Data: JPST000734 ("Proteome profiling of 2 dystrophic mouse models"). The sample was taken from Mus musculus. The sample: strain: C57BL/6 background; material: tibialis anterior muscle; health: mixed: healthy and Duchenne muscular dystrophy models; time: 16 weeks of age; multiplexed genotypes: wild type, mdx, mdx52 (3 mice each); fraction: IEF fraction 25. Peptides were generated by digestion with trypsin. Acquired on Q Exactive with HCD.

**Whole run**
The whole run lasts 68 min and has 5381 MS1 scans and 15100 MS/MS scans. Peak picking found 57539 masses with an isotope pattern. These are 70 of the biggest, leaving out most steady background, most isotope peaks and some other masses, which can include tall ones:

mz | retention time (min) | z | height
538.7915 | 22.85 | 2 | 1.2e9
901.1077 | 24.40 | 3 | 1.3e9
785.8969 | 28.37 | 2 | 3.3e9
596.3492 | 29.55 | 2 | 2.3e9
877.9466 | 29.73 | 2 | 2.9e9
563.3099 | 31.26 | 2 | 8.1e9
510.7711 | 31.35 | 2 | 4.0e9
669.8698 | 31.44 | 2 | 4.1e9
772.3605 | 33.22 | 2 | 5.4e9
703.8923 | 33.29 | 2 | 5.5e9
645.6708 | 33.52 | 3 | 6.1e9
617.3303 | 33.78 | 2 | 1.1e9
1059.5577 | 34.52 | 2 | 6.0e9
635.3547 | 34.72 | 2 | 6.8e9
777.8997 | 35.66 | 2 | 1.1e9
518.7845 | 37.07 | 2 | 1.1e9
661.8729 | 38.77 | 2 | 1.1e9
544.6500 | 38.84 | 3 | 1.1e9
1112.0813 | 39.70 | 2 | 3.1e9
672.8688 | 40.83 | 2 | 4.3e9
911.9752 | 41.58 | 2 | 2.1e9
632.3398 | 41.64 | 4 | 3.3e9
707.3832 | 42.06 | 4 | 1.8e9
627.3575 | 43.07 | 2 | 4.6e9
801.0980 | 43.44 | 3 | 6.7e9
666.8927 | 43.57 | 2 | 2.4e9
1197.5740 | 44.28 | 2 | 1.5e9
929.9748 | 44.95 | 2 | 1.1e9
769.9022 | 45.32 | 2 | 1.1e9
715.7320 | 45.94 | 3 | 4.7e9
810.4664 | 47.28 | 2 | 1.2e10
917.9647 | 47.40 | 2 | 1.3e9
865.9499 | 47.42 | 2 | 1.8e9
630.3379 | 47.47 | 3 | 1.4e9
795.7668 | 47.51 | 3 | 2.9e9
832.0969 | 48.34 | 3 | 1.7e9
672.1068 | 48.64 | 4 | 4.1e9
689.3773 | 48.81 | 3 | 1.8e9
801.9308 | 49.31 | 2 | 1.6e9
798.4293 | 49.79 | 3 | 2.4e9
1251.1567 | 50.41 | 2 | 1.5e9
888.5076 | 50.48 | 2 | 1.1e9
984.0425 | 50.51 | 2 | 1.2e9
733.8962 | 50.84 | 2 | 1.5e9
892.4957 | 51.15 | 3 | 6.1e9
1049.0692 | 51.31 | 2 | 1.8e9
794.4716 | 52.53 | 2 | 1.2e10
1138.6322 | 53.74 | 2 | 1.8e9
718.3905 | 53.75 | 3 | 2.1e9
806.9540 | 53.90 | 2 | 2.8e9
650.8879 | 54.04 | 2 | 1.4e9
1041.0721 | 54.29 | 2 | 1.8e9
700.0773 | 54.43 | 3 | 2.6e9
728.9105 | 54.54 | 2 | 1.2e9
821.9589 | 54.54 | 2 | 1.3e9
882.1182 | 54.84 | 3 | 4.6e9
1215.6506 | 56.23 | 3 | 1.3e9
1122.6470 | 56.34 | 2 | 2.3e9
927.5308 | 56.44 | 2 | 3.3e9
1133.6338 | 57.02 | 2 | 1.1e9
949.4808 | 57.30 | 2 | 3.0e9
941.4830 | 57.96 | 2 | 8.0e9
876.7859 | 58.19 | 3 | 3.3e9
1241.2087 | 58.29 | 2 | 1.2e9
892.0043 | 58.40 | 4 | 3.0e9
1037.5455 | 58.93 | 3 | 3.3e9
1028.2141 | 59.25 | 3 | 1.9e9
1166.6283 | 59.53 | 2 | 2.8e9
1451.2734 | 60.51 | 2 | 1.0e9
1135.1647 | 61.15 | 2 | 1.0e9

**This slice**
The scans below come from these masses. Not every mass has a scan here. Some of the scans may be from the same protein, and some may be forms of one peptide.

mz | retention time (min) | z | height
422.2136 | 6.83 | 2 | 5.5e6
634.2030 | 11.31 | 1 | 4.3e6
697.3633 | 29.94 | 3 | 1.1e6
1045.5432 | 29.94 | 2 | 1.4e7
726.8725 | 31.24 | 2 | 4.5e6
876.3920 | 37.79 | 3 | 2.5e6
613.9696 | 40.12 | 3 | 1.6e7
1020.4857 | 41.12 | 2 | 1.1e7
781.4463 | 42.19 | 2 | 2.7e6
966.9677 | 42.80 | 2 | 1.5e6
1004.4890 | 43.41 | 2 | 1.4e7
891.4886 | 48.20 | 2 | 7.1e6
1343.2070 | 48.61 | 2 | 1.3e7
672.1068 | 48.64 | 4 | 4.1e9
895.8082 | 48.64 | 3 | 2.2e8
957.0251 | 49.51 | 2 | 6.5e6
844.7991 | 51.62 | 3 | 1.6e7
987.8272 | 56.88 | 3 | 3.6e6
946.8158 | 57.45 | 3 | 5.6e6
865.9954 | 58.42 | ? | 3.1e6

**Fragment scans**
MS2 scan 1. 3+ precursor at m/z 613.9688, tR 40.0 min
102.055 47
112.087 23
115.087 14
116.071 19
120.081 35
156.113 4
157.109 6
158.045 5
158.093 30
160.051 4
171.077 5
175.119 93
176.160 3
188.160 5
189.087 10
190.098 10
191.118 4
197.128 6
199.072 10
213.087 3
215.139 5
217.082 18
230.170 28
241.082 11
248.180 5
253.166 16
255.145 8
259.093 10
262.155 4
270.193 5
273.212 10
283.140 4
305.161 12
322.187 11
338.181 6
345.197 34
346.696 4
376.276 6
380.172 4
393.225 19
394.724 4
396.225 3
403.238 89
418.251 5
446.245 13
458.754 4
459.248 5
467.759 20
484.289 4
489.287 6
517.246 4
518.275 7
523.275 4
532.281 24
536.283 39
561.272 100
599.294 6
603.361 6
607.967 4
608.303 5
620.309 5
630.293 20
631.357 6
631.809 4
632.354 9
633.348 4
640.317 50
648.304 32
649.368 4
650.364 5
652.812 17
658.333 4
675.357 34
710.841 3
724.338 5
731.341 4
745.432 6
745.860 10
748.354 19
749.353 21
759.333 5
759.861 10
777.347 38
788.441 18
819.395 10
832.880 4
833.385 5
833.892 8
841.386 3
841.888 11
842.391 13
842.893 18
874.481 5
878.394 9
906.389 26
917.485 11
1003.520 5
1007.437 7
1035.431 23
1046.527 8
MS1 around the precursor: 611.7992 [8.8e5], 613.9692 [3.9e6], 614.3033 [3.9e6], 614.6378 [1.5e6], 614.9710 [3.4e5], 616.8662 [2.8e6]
Fragment assignments: 175.12 y1 +R; 322.19 y2 +F; 393.23 y3 +A; 536.28 y4 +E(+14.02); 346.70 y5++ +R; 403.24 y6++ +I; 467.76 y7++ +E; 532.28 y8++ +E; 640.32 y10++ +SE; 748.35 y12++ +TD; 345.20 b1 +(+229.16)-D; 446.25 b2 +T; 561.27 b3 +D; 648.30 b4 +S; 777.35 b5 +E; 906.39 b6 +E; 1035.43 b7 +E; 652.81 b9++ +IR; 724.34 b10++ +E(+14.02); 759.86 b11++ +A; 157.11 y1-H2O; 158.09 y1-NH3; 305.16 y2-NH3; 518.28 y4-H2O; 675.36 y5-NH3; 338.18 y5-NH3++; 788.44 y6-NH3; 394.72 y6-NH3++; 917.49 y7-NH3; 458.75 y7-H2O++; 459.25 y7-NH3++; 1046.53 y8-NH3; 523.28 y8-H2O++; 631.81 y10-NH3++; 630.29 b4-H2O; 759.33 b5-H2O; 418.25 a2; 620.31 a4; 749.35 a5; 878.39 a6; 1007.44 a7; 607.97 precursor-H2O+++; 189.09 int TD-CO; 199.07 int TD-H2O; 217.08 int TD; 241.08 int EE-H2O; 259.09 int EE; 270.19 int IR; 484.29 int IRE(+14.02)A; 102.06 immonium E; 112.09 immonium R-NH3; 120.08 immonium F; 230.17 tag ion; 608.30 precursor-H2O+++ isotope
Ranked matches:
1. (+229.16)-DTDSEEEIRE(+14.02)AFR | highly likely, 90%
Protein: Calmodulin-1 (Calm1, P0DP26) (or a close relative)

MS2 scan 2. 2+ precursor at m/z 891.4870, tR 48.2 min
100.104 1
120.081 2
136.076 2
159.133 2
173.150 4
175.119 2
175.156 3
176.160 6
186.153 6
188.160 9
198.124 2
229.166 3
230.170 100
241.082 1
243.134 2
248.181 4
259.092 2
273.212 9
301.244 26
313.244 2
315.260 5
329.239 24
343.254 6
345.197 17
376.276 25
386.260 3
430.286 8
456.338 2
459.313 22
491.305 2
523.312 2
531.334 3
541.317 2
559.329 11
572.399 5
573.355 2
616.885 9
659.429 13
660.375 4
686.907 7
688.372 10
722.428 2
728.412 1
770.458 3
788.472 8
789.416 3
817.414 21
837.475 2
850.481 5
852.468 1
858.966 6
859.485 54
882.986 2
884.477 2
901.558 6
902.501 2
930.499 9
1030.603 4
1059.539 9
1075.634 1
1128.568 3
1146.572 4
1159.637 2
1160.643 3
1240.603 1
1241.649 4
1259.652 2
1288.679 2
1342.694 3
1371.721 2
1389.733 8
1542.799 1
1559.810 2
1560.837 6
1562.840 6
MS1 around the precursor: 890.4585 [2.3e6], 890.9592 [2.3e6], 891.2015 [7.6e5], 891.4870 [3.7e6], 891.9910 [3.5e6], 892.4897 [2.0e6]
Fragment assignments: 376.28 y1 +K(+229.16); 523.31 y2 +M(+15.99); 852.47 y5 +ESL; 329.24 b1 +(+229.16)-V; 430.29 b2 +T; 559.33 b3 +E; 688.37 b4 +E; 817.41 b5 +E; 930.50 b6 +I; 1059.54 b7 +E; 1146.57 b8 +S; 1259.65 b9 +L; 459.31 y2-CH4SO; 572.40 y3-CH4SO; 659.43 y4-CH4SO; 788.47 y5-CH4SO; 901.56 y6-CH4SO; 1030.60 y7-CH4SO; 1159.64 y8-CH4SO; 1288.68 y9-CH4SO; 1389.73 y10-CH4SO; 541.32 b3-H2O; 1128.57 b8-H2O; 1241.65 b9-H2O; 1342.69 b10-CH4SO; 301.24 a1; 531.33 a3; 660.38 a4; 789.42 a5; 902.50 a6; 859.49 precursor-CH4SO++; 230.17 tag ion; 1160.64 y8-CH4SO isotope
Ranked matches:
1. (+229.16)-VTEEEIESLM(+15.99)K(+229.16) | almost certain, 99%
Protein: Troponin C, skeletal muscle (Tnnc2, P20801)

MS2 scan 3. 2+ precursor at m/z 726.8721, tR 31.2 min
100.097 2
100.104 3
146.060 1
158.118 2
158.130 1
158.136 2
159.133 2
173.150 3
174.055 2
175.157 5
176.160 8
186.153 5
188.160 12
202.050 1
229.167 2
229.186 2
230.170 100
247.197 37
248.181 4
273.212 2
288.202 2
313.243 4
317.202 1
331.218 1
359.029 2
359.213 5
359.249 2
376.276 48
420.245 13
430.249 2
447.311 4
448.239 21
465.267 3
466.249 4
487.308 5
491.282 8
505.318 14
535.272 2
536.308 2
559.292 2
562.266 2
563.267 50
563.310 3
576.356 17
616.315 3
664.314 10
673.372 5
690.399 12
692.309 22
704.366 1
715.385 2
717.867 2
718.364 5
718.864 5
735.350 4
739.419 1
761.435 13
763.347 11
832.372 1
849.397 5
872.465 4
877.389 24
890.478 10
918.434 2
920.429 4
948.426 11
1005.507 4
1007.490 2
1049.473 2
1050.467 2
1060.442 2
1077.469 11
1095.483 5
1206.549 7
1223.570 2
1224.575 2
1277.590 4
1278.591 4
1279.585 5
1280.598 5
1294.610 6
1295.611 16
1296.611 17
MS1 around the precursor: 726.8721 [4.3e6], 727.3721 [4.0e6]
Fragment assignments: 376.28 y1 +K(+229.16); 505.32 y2 +E; 576.36 y3 +A; 690.40 y4 +N; 761.44 y5 +A; 890.48 y6 +E; 1005.51 y7 +D; 448.24 b1 +(+229.16)-W(+31.99); 563.27 b2 +D; 692.31 b3 +E; 763.35 b4 +A; 877.39 b5 +N; 948.43 b6 +A; 1077.47 b7 +E; 359.25 y1-NH3; 487.31 y2-H2O; 673.37 y4-NH3; 872.47 y6-H2O; 1060.44 b7-NH3; 420.25 a1; 535.27 a2; 664.31 a3; 735.35 a4; 849.40 a5; 920.43 a6; 1049.47 a7; 717.87 precursor-H2O++; 718.36 precursor-NH3++; 230.17 tag ion; 718.86 precursor-NH3++ isotope
Ranked matches:
1. (+229.16)-W(+31.99)DEANAEK(+229.16) | highly likely, 90%
Protein: Oxysterol-binding protein 1 (Osbp, Q3B7Z2)

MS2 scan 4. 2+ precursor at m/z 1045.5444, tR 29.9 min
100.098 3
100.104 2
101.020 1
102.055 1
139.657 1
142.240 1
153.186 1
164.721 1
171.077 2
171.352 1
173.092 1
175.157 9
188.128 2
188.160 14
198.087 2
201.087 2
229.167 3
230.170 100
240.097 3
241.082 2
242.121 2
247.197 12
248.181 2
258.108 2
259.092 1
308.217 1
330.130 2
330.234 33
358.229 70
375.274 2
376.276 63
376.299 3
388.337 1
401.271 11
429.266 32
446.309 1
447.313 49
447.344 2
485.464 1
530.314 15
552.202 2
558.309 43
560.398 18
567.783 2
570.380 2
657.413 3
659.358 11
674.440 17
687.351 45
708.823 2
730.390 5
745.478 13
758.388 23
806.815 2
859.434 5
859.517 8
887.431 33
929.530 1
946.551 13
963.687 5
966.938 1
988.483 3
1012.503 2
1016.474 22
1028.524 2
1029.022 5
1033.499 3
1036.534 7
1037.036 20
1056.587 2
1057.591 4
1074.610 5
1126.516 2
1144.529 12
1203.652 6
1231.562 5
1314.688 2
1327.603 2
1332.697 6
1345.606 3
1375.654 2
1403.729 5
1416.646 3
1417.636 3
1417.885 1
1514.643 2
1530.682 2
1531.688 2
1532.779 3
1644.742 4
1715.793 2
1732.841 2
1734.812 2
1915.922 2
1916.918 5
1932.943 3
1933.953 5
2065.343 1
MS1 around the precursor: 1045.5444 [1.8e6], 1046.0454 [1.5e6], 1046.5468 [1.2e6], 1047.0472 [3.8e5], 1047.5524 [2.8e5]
Fragment assignments: 376.28 y1 +K(+229.16); 447.31 y2 +A; 560.40 y3 +L; 674.44 y4 +N; 745.48 y5 +A; 859.52 y6 +N; 946.55 y7 +S; 1074.61 y8 +Q; 1203.65 y9 +E; 1332.70 y10 +E; 1403.73 y11 +A; 1532.78 y12 +E; 1732.84 y14 +AE; 358.23 b1 +(+229.16)-Q; 429.27 b2 +A; 558.31 b3 +E; 687.35 b4 +E; 758.39 b5 +A; 887.43 b6 +E; 1016.47 b7 +E; 1144.53 b8 +Q; 1231.56 b9 +S; 1345.61 b10 +N; 1416.65 b11 +A; 1530.68 b12 +N; 657.41 y4-NH3; 929.53 y7-NH3; 1057.59 y8-NH3; 1314.69 y10-H2O; 1126.52 b8-H2O; 1327.60 b10-H2O; 330.23 a1; 401.27 a2; 530.31 a3; 659.36 a4; 730.39 a5; 859.43 a6; 988.48 a7; 1036.53 precursor-H2O++; 1037.04 precursor-NH3++; 173.09 int AE-CO; 201.09 int AE; 240.10 int EQ-H2O; 241.08 int EE-H2O; 258.11 int EQ; 259.09 int EE; 330.13 int AEE; 102.06 immonium E; 230.17 tag ion; 1531.69 b12 isotope
Ranked matches:
1. (+229.16)-QAEEAEEQSNANLAK(+229.16) | almost certain, 99%
Protein: Myosin-8 (Myh8, P13542)

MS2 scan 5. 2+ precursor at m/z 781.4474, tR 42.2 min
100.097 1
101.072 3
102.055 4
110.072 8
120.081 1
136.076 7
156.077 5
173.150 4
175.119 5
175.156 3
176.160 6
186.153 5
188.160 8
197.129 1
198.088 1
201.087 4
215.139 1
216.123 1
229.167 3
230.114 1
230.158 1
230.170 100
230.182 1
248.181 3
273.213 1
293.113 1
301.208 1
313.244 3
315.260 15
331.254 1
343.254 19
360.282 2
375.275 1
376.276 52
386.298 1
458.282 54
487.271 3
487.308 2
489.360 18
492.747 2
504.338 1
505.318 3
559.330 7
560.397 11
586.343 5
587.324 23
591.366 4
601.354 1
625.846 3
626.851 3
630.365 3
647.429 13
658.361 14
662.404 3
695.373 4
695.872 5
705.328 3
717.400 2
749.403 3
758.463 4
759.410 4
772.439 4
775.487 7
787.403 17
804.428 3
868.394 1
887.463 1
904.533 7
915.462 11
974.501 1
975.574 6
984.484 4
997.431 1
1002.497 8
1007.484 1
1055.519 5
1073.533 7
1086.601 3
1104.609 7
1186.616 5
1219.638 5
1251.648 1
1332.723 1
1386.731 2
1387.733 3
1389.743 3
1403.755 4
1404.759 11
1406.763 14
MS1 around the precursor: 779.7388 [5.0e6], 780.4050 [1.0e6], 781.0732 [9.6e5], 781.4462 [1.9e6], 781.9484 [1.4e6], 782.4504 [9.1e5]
Fragment assignments: 376.28 y1 +K(+229.16); 489.36 y2 +L; 560.40 y3 +A; 647.43 y4 +S; 775.49 y5 +Q; 904.53 y6 +E; 975.57 y7 +A; 1104.61 y8 +E; 1219.64 y9 +D; 343.25 b1 +(+229.16)-L; 458.28 b2 +D; 587.32 b3 +E; 658.36 b4 +A; 787.40 b5 +E; 915.46 b6 +Q; 1002.50 b7 +S; 1073.53 b8 +A; 1186.62 b9 +L; 758.46 y5-NH3; 1086.60 y8-H2O; 984.48 b7-H2O; 1055.52 b8-H2O; 315.26 a1; 559.33 a3; 630.37 a4; 759.41 a5; 887.46 a6; 974.50 a7; 772.44 precursor-H2O++; 201.09 int EA; 101.07 immonium Q; 102.06 immonium E; 230.17 tag ion
Ranked matches:
1. (+229.16)-LDEAEQSALK(+229.16) | more likely than not, 75%

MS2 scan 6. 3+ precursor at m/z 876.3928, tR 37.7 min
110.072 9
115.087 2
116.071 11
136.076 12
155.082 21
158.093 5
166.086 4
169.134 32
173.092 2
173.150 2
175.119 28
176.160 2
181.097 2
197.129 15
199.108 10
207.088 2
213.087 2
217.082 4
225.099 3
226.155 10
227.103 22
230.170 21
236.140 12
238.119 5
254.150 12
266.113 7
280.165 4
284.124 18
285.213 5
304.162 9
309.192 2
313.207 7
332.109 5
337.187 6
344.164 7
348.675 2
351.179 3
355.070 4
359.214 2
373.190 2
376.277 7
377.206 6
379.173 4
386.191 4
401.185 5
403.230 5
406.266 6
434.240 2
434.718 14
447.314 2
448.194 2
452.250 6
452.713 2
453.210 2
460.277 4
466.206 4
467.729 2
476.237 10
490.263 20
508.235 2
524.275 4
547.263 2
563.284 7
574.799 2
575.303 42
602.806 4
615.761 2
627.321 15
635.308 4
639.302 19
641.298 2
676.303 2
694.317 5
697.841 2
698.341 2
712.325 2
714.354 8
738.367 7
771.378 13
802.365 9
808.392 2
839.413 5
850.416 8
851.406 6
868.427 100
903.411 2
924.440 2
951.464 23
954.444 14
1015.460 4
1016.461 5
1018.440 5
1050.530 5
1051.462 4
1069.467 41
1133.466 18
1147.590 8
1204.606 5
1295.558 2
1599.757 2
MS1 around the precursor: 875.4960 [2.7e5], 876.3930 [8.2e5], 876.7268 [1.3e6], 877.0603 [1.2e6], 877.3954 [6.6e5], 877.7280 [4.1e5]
Fragment assignments: 175.12 y1 +R; 304.16 y2 +E; 403.23 y3 +V; 490.26 y4 +S; 627.32 y5 +H; 714.35 y6 +S; 771.38 y7 +G; 386.19 y7++; 868.43 y8 +P; 434.72 y8++; 1015.46 y9 +M(+15.99); 508.24 y9++; 377.21 b1 +(+229.16)-M(+15.99); 524.28 b2 +F; 639.30 b3 +D; 802.37 b4 +Y; 903.41 b5 +T; 1018.44 b6 +D; 1133.47 b7 +D; 158.09 y1-NH3; 348.68 y6-H2O++; 850.42 y8-H2O; 851.41 y8-NH3; 951.46 y9-CH4SO; 476.24 y9-CH4SO++; 1050.53 y10-CH4SO; 1147.59 y11-CH4SO; 1204.61 y12-CH4SO; 460.28 b2-CH4SO; 575.30 b3-CH4SO; 738.37 b4-CH4SO; 839.41 b5-CH4SO; 954.44 b6-CH4SO; 1069.47 b7-CH4SO; 1295.56 b9-CH4SO; 155.08 int GP; 169.13 int PV-CO; 197.13 int PV; 199.11 int PE-CO; 207.09 int SH-H2O; 213.09 int DP; 217.08 int TD; 225.10 int SH; 227.10 int PE; 254.15 int GPV; 266.11 int PEG-H2O; 284.12 int PEG; 332.11 int TDD; 344.16 int PVM(+15.99); 379.17 int PGSH; 401.19 int GPVM(+15.99); 453.21 int HSVE; 466.21 int PGSHS; 110.07 immonium H; 136.08 immonium Y; 230.17 tag ion; 1016.46 y9 isotope
Ranked matches:
1. (+229.16)-M(+15.99)FDYTDDPEGPVM(+15.99)PGSHSVER | almost certain, 99%
Protein: Nuclear cap-binding protein subunit 1 (Ncbp1, Q3UYV9)

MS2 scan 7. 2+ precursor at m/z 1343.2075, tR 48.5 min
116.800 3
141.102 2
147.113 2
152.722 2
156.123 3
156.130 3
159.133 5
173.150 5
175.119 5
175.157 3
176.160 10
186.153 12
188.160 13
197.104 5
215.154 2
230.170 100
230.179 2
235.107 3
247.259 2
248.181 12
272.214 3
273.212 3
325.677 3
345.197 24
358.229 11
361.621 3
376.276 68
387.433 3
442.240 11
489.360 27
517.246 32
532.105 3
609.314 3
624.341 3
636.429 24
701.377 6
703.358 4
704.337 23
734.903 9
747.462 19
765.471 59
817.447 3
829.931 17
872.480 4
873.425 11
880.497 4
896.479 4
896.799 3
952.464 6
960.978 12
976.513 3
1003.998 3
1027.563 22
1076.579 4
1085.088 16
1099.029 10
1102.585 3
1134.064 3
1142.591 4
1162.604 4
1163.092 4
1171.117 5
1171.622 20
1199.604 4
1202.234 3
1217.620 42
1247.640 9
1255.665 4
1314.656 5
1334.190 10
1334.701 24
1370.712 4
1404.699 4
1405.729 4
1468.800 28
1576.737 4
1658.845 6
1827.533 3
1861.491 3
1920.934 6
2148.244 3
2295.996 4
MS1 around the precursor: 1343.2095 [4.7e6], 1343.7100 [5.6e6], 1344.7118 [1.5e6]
Fragment assignments: 376.28 y1 +K(+229.16); 489.36 y2 +L; 636.43 y3 +F; 765.47 y4 +E; 880.50 y5 +D; 1027.56 y6 +F; 1142.59 y7 +D; 1255.67 y8 +I; 1468.80 y10 +GR; 734.90 y10++; 1085.09 y14++; 1171.12 y16++ +GD; 345.20 b1 +(+229.16)-D; 517.25 b3 +GD; 1102.59 b6 +K(+229.16)NN; 1217.62 b7 +D; 1658.85 b11; 829.93 b11++; 1920.93 b13 +FD; 960.98 b13++; 1099.03 b15++ +EF; 747.46 y4-H2O; 1076.58 y14-NH3++; 1162.60 y16-NH3++; 1199.60 b7-H2O; 952.46 b13-NH3++; 1334.19 precursor-H2O++; 1334.70 precursor-NH3++; 442.24 int DGRI; 701.38 int DK(+229.16)NN; 230.17 tag ion
Ranked matches:
1. (+229.16)-DGDK(+229.16)NNDGRIDFDEFLK(+229.16) | almost certain, 99%
Protein: Troponin C, skeletal muscle (Tnnc2, P20801)

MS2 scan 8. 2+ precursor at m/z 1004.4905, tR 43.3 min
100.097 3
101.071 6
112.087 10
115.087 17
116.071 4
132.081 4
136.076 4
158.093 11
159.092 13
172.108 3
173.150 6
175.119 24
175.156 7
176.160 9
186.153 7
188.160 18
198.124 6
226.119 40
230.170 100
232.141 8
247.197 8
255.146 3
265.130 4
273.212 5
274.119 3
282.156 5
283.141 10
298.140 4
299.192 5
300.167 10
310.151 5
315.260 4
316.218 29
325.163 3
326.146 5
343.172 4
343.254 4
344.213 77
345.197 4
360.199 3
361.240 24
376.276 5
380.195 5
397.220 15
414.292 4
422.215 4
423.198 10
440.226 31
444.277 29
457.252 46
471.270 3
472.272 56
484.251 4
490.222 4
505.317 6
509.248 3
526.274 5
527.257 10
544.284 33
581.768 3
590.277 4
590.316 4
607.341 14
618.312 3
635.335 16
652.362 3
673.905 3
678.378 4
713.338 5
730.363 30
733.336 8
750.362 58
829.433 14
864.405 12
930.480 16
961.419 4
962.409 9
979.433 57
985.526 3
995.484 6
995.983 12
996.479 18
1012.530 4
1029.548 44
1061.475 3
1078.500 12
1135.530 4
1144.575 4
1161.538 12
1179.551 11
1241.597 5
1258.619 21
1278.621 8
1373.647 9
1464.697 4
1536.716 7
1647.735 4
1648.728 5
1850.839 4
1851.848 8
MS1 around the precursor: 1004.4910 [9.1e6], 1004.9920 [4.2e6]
Fragment assignments: 175.12 y1 +R; 232.14 y2 +G; 360.20 y3 +Q; 457.25 y4 +P; 544.28 y5 +S; 730.36 y6 +W; 829.43 y7 +V; 930.48 y8 +T; 1029.55 y9 +V; 1144.58 y10 +D; 1258.62 y11 +N; 1373.65 y12 +D; 1536.72 y13 +Y; 344.21 b1 +(+229.16)-N; 472.27 b2 +Q; 635.34 b3 +Y; 750.36 b4 +D; 864.41 b5 +N; 979.43 b6 +D; 1078.50 b7 +V; 1179.55 b8 +T; 1278.62 b9 +V; 1464.70 b10 +W; 158.09 y1-NH3; 343.17 y3-NH3; 440.23 y4-NH3; 526.27 y5-H2O; 527.26 y5-NH3; 713.34 y6-NH3; 1012.53 y9-NH3; 1241.60 y11-NH3; 1647.74 y14-NH3; 618.31 b3-NH3; 733.34 b4-NH3; 961.42 b6-H2O; 962.41 b6-NH3; 1061.48 b7-NH3; 1161.54 b8-H2O; 316.22 a1; 444.28 a2; 607.34 a3; 995.48 precursor-H2O++; 995.98 precursor-NH3++; 198.12 int PQ-CO; 226.12 int PQ; 274.12 int WS; 283.14 int PQG; 101.07 immonium Q; 112.09 immonium R-NH3; 136.08 immonium Y; 159.09 immonium W; 230.17 tag ion; 996.48 precursor-NH3++ isotope; 1648.73 y14-NH3 isotope
Ranked matches:
1. (+229.16)-NQYDNDVTVWSPQGR | almost certain, 99%
Protein: Proteasome subunit alpha type-1 (Psma1, Q9R1P4)

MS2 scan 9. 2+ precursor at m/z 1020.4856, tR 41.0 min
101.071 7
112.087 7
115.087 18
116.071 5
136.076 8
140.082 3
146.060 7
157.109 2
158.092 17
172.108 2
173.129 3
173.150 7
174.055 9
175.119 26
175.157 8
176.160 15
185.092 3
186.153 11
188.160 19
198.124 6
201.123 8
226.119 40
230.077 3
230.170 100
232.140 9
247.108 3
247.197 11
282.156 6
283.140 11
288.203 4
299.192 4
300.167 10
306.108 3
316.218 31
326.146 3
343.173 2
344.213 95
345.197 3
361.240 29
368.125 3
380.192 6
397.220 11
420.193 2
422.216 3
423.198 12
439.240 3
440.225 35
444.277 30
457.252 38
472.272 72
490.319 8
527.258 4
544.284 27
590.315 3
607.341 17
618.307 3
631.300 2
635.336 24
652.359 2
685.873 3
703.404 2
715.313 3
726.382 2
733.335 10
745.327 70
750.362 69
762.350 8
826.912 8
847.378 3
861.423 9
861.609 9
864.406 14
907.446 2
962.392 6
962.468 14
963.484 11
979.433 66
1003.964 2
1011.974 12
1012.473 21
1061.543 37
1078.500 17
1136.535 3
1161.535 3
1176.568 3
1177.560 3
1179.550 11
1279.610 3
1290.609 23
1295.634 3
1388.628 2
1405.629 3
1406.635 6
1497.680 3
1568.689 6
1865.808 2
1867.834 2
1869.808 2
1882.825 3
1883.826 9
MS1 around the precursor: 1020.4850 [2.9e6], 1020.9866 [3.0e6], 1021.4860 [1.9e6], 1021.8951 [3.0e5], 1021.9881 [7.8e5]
Relative to scan 8, this peptide measures about 31.99 Da heavier. The peaks in common include scan 8's b5, b6, b7, b8, y1, y2, y4 and y5. Moved by the same mass: that scan's y6 to 762.35, y7 to 861.42, y8 to 962.47, y9 to 1061.54, y10 to 1176.57.
Fragment assignments: 175.12 y1 +R; 232.14 y2 +G; 457.25 y4 +PQ; 544.28 y5 +S; 762.35 y6 +W(+31.99); 861.42 y7 +V; 962.47 y8 +T; 1061.54 y9 +V; 1176.57 y10 +D; 1290.61 y11 +N; 1405.63 y12 +D; 1568.69 y13 +Y; 344.21 b1 +(+229.16)-N; 472.27 b2 +Q; 635.34 b3 +Y; 750.36 b4 +D; 864.41 b5 +N; 979.43 b6 +D; 1078.50 b7 +V; 1179.55 b8 +T; 157.11 y1-H2O; 158.09 y1-NH3; 343.17 y3-NH3; 439.24 y4-H2O; 440.23 y4-NH3; 527.26 y5-NH3; 745.33 y6-NH3; 618.31 b3-NH3; 733.34 b4-NH3; 847.38 b5-NH3; 1161.54 b8-H2O; 316.22 a1; 444.28 a2; 607.34 a3; 1011.97 precursor-NH3++; 173.13 int VT-CO; 185.09 int SP; 198.12 int PQ-CO; 201.12 int VT; 226.12 int PQ; 230.08 int DN; 283.14 int PQG; 306.11 int W(+31.99)S; 101.07 immonium Q; 112.09 immonium R-NH3; 136.08 immonium Y; 230.17 tag ion; 1012.47 precursor-NH3++ isotope; 1406.64 y12 isotope
Ranked matches:
1. (+229.16)-NQYDNDVTVW(+31.99)SPQGR | highly likely, 90%
Protein: Proteasome subunit alpha type-1 (Psma1, Q9R1P4)

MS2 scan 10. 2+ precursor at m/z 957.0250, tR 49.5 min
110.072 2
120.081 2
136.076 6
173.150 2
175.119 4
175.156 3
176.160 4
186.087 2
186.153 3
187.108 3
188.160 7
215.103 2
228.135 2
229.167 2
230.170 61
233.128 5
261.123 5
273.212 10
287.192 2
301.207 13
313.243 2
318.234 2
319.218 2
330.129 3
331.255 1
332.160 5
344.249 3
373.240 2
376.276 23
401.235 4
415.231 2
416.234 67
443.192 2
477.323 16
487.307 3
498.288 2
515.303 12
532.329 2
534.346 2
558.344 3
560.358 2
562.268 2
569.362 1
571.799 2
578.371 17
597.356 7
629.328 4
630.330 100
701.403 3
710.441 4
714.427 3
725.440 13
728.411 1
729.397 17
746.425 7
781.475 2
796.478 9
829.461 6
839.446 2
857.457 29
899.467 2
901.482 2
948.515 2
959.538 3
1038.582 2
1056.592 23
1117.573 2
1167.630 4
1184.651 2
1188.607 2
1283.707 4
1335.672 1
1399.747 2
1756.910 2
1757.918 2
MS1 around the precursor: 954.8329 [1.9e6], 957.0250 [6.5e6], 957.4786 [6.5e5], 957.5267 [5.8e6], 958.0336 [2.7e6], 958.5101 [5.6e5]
Fragment assignments: 376.28 y1 +K(+229.16); 477.32 y2 +T; 578.37 y3 +T; 725.44 y4 +F; 796.48 y5 +A; 959.54 y6 +Y; 1056.59 y7 +P; 1184.65 y8 +Q; 301.21 b1 +(+229.16)-A; 416.23 b2 +D; 515.30 b3 +V; 630.33 b4 +D; 729.40 b5 +V; 857.46 b6 +Q; 1117.57 b8 +PY; 1188.61 b9 +A; 1335.67 b10 +F; 560.36 y3-H2O; 1038.58 y7-H2O; 1167.63 y8-NH3; 839.45 b6-H2O; 273.21 a1; 487.31 a3; 701.40 a5; 829.46 a6; 948.52 precursor-NH3++; 187.11 int DV-CO; 215.10 int DV; 228.14 int VQ; 233.13 int PY-CO; 261.12 int PY; 330.13 int DVD; 332.16 int PYA; 120.08 immonium F; 136.08 immonium Y; 230.17 tag ion
Ranked matches:
1. (+229.16)-ADVDVQPYAFTTK(+229.16) | almost certain, 99%
Protein: GTP-binding protein 4 (Gtpbp4, Q99ME9)

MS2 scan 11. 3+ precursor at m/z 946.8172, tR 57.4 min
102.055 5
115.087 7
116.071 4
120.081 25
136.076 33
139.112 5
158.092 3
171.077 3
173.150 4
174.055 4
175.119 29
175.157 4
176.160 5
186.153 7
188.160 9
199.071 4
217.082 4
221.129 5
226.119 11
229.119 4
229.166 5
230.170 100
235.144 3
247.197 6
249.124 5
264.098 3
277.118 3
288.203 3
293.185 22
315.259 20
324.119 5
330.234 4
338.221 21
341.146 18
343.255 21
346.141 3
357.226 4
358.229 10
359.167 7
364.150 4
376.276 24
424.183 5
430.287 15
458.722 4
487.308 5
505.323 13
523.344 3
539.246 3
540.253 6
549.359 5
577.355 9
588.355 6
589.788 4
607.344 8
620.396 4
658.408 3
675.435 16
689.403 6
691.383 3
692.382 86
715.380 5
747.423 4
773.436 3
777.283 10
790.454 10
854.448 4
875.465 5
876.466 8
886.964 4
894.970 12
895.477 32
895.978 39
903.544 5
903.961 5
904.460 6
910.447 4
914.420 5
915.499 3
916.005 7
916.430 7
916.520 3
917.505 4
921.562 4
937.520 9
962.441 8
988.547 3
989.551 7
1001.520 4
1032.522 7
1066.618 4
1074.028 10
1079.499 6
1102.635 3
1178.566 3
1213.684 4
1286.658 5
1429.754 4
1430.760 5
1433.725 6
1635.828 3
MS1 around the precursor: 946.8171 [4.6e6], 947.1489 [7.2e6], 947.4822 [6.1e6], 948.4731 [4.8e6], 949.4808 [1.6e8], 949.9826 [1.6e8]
Fragment assignments: 175.12 y1 +R; 675.44 y3 +E(+14.02)K(+229.16); 338.22 y3++; 903.54 y5 +LD; 1066.62 y6 +Y; 1213.68 y7 +F; 607.34 y7++; 1429.75 y9 +SE; 715.38 y9++; 903.96 y12++ +TFE; 1074.03 y15++ +PQD; 343.26 b1 +(+229.16)-I; 430.29 b2 +S; 577.36 b3 +F; 692.38 b4 +D; 1032.52 b7 +PQD; 158.09 y1-NH3; 658.41 y3-NH3; 773.44 y4-NH3; 315.26 a1; 549.36 a3; 341.15 int DPQ; 346.14 int DTF-H2O; 364.15 int DTF; 102.06 immonium E; 120.08 immonium F; 136.08 immonium Y; 230.17 tag ion; 904.46 y12++ isotope; 1430.76 y9 isotope
Ranked matches:
1. (+229.16)-ISFDPQDTFESEFYLDE(+14.02)K(+229.16)R | highly likely, 90%
Protein: Serine (or cysteine) peptidase inhibitor, clade A, member 3K (Serpina3k, A0A0R4J0I1) (or a close relative)

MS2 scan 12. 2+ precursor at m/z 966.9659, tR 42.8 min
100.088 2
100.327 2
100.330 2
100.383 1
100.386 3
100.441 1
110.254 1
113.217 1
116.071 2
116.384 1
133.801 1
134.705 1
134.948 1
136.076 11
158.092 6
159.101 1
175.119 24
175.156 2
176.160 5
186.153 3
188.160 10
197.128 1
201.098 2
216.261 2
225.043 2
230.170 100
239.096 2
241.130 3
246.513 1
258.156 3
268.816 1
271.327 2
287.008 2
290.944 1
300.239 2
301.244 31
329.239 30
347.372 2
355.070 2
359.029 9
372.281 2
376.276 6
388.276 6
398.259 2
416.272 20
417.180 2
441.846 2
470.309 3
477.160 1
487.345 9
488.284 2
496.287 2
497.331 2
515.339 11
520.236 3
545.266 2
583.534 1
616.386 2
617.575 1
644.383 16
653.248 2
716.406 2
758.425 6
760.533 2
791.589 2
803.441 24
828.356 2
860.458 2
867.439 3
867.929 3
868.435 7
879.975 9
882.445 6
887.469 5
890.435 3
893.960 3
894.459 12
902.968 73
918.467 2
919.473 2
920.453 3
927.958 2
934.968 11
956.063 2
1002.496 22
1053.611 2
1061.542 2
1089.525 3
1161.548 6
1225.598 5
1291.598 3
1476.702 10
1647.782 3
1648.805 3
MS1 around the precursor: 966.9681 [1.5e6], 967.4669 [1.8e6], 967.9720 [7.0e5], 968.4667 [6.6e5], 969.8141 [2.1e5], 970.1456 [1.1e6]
Fragment assignments: 175.12 y1 +R; 329.24 b1 +(+229.16)-V; 416.27 b2 +S; 515.34 b3 +V; 644.38 b4 +E; 758.43 b5 +N; 887.47 b6 +E; 1002.50 b7 +D; 1089.53 b8 +S; 158.09 y1-NH3; 258.16 y2-CH4SO; 470.31 y4-CH4SO; 867.44 y7-CH4SO; 398.26 b2-H2O; 497.33 b3-H2O; 301.24 a1; 388.28 a2; 487.35 a3; 616.39 a4; 934.97 precursor-CH4SO++; 136.08 immonium Y; 230.17 tag ion
Ranked matches:
1. (+229.16)-VSVENEDSYM(+15.99)LVM(+15.99)R | almost certain, 99%
Protein: Phosphatidylinositol 5-phosphate 4-kinase type-2 gamma (Pip4k2c, Q91XU3)

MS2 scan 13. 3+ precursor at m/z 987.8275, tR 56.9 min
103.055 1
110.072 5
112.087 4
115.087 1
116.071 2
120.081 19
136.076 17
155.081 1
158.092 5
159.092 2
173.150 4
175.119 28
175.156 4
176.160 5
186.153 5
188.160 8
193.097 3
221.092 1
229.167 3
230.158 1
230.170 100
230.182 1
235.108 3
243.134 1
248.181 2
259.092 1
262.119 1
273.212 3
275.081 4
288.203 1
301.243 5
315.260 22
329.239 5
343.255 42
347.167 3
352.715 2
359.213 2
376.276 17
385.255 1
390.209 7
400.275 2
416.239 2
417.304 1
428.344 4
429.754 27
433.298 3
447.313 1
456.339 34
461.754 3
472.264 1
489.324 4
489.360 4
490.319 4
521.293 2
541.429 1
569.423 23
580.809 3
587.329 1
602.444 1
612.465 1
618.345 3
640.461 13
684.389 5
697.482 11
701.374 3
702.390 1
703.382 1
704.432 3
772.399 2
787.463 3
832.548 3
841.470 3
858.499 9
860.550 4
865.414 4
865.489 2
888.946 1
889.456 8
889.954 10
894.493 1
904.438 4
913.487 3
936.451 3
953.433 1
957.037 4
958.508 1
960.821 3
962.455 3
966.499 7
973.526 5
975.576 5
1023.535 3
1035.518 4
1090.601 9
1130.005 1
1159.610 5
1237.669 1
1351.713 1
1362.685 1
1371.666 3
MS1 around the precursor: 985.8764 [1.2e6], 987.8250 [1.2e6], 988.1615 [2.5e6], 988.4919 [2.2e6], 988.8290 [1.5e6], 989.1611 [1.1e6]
Fragment assignments: 175.12 y1 +R; 347.17 y3 +GD; 704.43 y4 +K(+229.16); 352.72 y4++; 461.75 y6++ +AM(+15.99); 343.26 b1 +(+229.16)-L; 456.34 b2 +L; 569.42 b3 +L; 640.46 b4 +A; 697.48 b5 +G; 860.55 b6 +Y; 975.58 b7 +D; 1090.60 b8 +D; 1237.67 b9 +F; 1351.71 b10 +N; 158.09 y1-NH3; 787.46 y5-CH4SO; 858.50 y6-CH4SO; 429.75 y6-CH4SO++; 973.53 y7-CH4SO; 1159.61 y8-CH4SO; 315.26 a1; 428.34 a2; 541.43 a3; 612.47 a4; 832.55 a6; 966.50 precursor-CH4SO+++; 193.10 int GY-CO; 221.09 int GY; 262.12 int FN; 275.08 int NC(+57.02); 112.09 immonium R-NH3; 120.08 immonium F; 136.08 immonium Y; 159.09 immonium W; 230.17 tag ion
Ranked matches:
1. (+229.16)-LLLAGYDDFNC(+57.02)NIWDAM(+15.99)K(+229.16)GDR | almost certain, 99%
Protein: Guanine nucleotide-binding protein G(I)/G(S)/G(T) subunit beta-2 (Gnb2, P62880)

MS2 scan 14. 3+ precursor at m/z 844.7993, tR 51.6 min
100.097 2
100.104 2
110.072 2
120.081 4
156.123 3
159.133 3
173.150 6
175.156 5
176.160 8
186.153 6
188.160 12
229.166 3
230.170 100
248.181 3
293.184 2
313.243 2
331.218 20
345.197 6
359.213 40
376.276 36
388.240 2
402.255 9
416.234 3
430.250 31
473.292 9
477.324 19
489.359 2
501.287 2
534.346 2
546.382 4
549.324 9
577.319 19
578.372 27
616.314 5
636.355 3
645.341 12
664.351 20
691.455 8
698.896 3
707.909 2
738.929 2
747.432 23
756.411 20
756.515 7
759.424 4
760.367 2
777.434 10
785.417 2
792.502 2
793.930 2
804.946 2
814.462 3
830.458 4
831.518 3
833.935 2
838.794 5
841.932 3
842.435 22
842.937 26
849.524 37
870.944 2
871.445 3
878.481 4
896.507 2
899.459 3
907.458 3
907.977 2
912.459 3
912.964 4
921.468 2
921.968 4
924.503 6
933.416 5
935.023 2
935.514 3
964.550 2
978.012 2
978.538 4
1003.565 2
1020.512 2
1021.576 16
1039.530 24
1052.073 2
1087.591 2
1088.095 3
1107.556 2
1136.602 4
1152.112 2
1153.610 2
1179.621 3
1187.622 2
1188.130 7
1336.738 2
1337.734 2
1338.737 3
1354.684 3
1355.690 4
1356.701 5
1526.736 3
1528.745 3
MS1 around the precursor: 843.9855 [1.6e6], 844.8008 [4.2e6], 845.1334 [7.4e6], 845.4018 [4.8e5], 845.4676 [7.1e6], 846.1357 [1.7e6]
Fragment assignments: 376.28 y1 +K(+229.16); 477.32 y2 +T; 578.37 y3 +T; 691.46 y4 +I; 792.50 y5 +T; 849.52 y6 +G; 964.55 y7 +D; 1021.58 y8 +G; 1136.60 y9 +D; 747.43 y10++ +K(+229.16); 804.95 y11++ +D; 878.48 y12++ +F; 935.02 y13++ +L; 978.54 y14++ +S; 1052.07 y15++ +F; 1087.59 y16++ +A; 359.21 b1 +(+229.16)-E; 430.25 b2 +A; 577.32 b3 +F; 664.35 b4 +S; 777.43 b5 +L; 924.50 b6 +F; 1039.53 b7 +D; 698.90 b8++ +K(+229.16); 756.41 b9++ +D; 842.44 b11++ +GD; 870.94 b12++ +G; 921.47 b13++ +T; 978.01 b14++ +I; 388.24 y5-NH3++; 831.52 y6-H2O; 1003.57 y8-H2O; 759.42 b5-H2O; 912.46 b13-H2O++; 912.96 b13-NH3++; 331.22 a1; 402.26 a2; 549.32 a3; 636.36 a4; 896.51 a6; 838.79 precursor-H2O+++; 473.29 int DK(+229.16); 645.34 int DK(+229.16)DG; 120.08 immonium F; 230.17 tag ion; 842.94 b11++ isotope; 871.45 b12++ isotope; 921.97 b13++ isotope; 1088.10 y16++ isotope
Ranked matches:
1. (+229.16)-EAFSLFDK(+229.16)DGDGTITTK(+229.16) | almost certain, 99%
Protein: Calmodulin-1 (Calm1, P0DP26)

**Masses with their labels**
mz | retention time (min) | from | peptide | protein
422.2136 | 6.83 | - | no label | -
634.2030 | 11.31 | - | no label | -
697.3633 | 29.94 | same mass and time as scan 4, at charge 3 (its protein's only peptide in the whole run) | (+229.16)-QAEEAEEQSNANLAK(+229.16) | Myh8 (rests on one peptide)
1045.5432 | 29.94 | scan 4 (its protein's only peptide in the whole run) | (+229.16)-QAEEAEEQSNANLAK(+229.16) | Myh8 (rests on one peptide)
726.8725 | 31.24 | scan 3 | (+229.16)-W(+31.99)DEANAEK(+229.16) | Osbp
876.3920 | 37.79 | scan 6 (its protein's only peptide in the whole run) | (+229.16)-M(+15.99)FDYTDDPEGPVM(+15.99)PGSHSVER | Ncbp1 (rests on one peptide)
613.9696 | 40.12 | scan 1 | (+229.16)-DTDSEEEIRE(+14.02)AFR | Calm1 (or a close relative)
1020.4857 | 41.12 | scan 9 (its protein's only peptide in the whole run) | (+229.16)-NQYDNDVTVW(+31.99)SPQGR | Psma1 (rests on one peptide)
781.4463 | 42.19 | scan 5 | (+229.16)-LDEAEQSALK(+229.16) (uncertain) | -
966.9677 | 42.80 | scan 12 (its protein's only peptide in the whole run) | (+229.16)-VSVENEDSYM(+15.99)LVM(+15.99)R | Pip4k2c (rests on one peptide)
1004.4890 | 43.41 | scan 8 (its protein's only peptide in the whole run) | (+229.16)-NQYDNDVTVWSPQGR | Psma1 (rests on one peptide)
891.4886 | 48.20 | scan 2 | (+229.16)-VTEEEIESLM(+15.99)K(+229.16) | Tnnc2
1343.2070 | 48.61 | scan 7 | (+229.16)-DGDK(+229.16)NNDGRIDFDEFLK(+229.16) | Tnnc2
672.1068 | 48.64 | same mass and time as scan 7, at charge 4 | (+229.16)-DGDK(+229.16)NNDGRIDFDEFLK(+229.16) | Tnnc2
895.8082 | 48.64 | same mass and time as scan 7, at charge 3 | (+229.16)-DGDK(+229.16)NNDGRIDFDEFLK(+229.16) | Tnnc2
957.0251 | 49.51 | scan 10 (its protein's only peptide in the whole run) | (+229.16)-ADVDVQPYAFTTK(+229.16) | Gtpbp4 (rests on one peptide)
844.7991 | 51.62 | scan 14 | (+229.16)-EAFSLFDK(+229.16)DGDGTITTK(+229.16) | Calm1
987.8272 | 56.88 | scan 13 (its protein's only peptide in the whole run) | (+229.16)-LLLAGYDDFNC(+57.02)NIWDAM(+15.99)K(+229.16)GDR | Gnb2 (rests on one peptide)
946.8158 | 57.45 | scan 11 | (+229.16)-ISFDPQDTFESEFYLDE(+14.02)K(+229.16)R | Serpina3k (or a close relative)
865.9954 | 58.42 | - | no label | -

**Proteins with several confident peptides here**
- Scans 1 and 14: 2 peptides of Calmodulin-1 (Calm1, P0DP26). These scans cover residues 15-31 and 79-91 of its 149 residues. 1 of the peptides could also come from a close relative.
- Scans 2 and 7: 2 peptides of Troponin C, skeletal muscle (Tnnc2, P20801). These scans cover residues 127-154 of its 160 residues.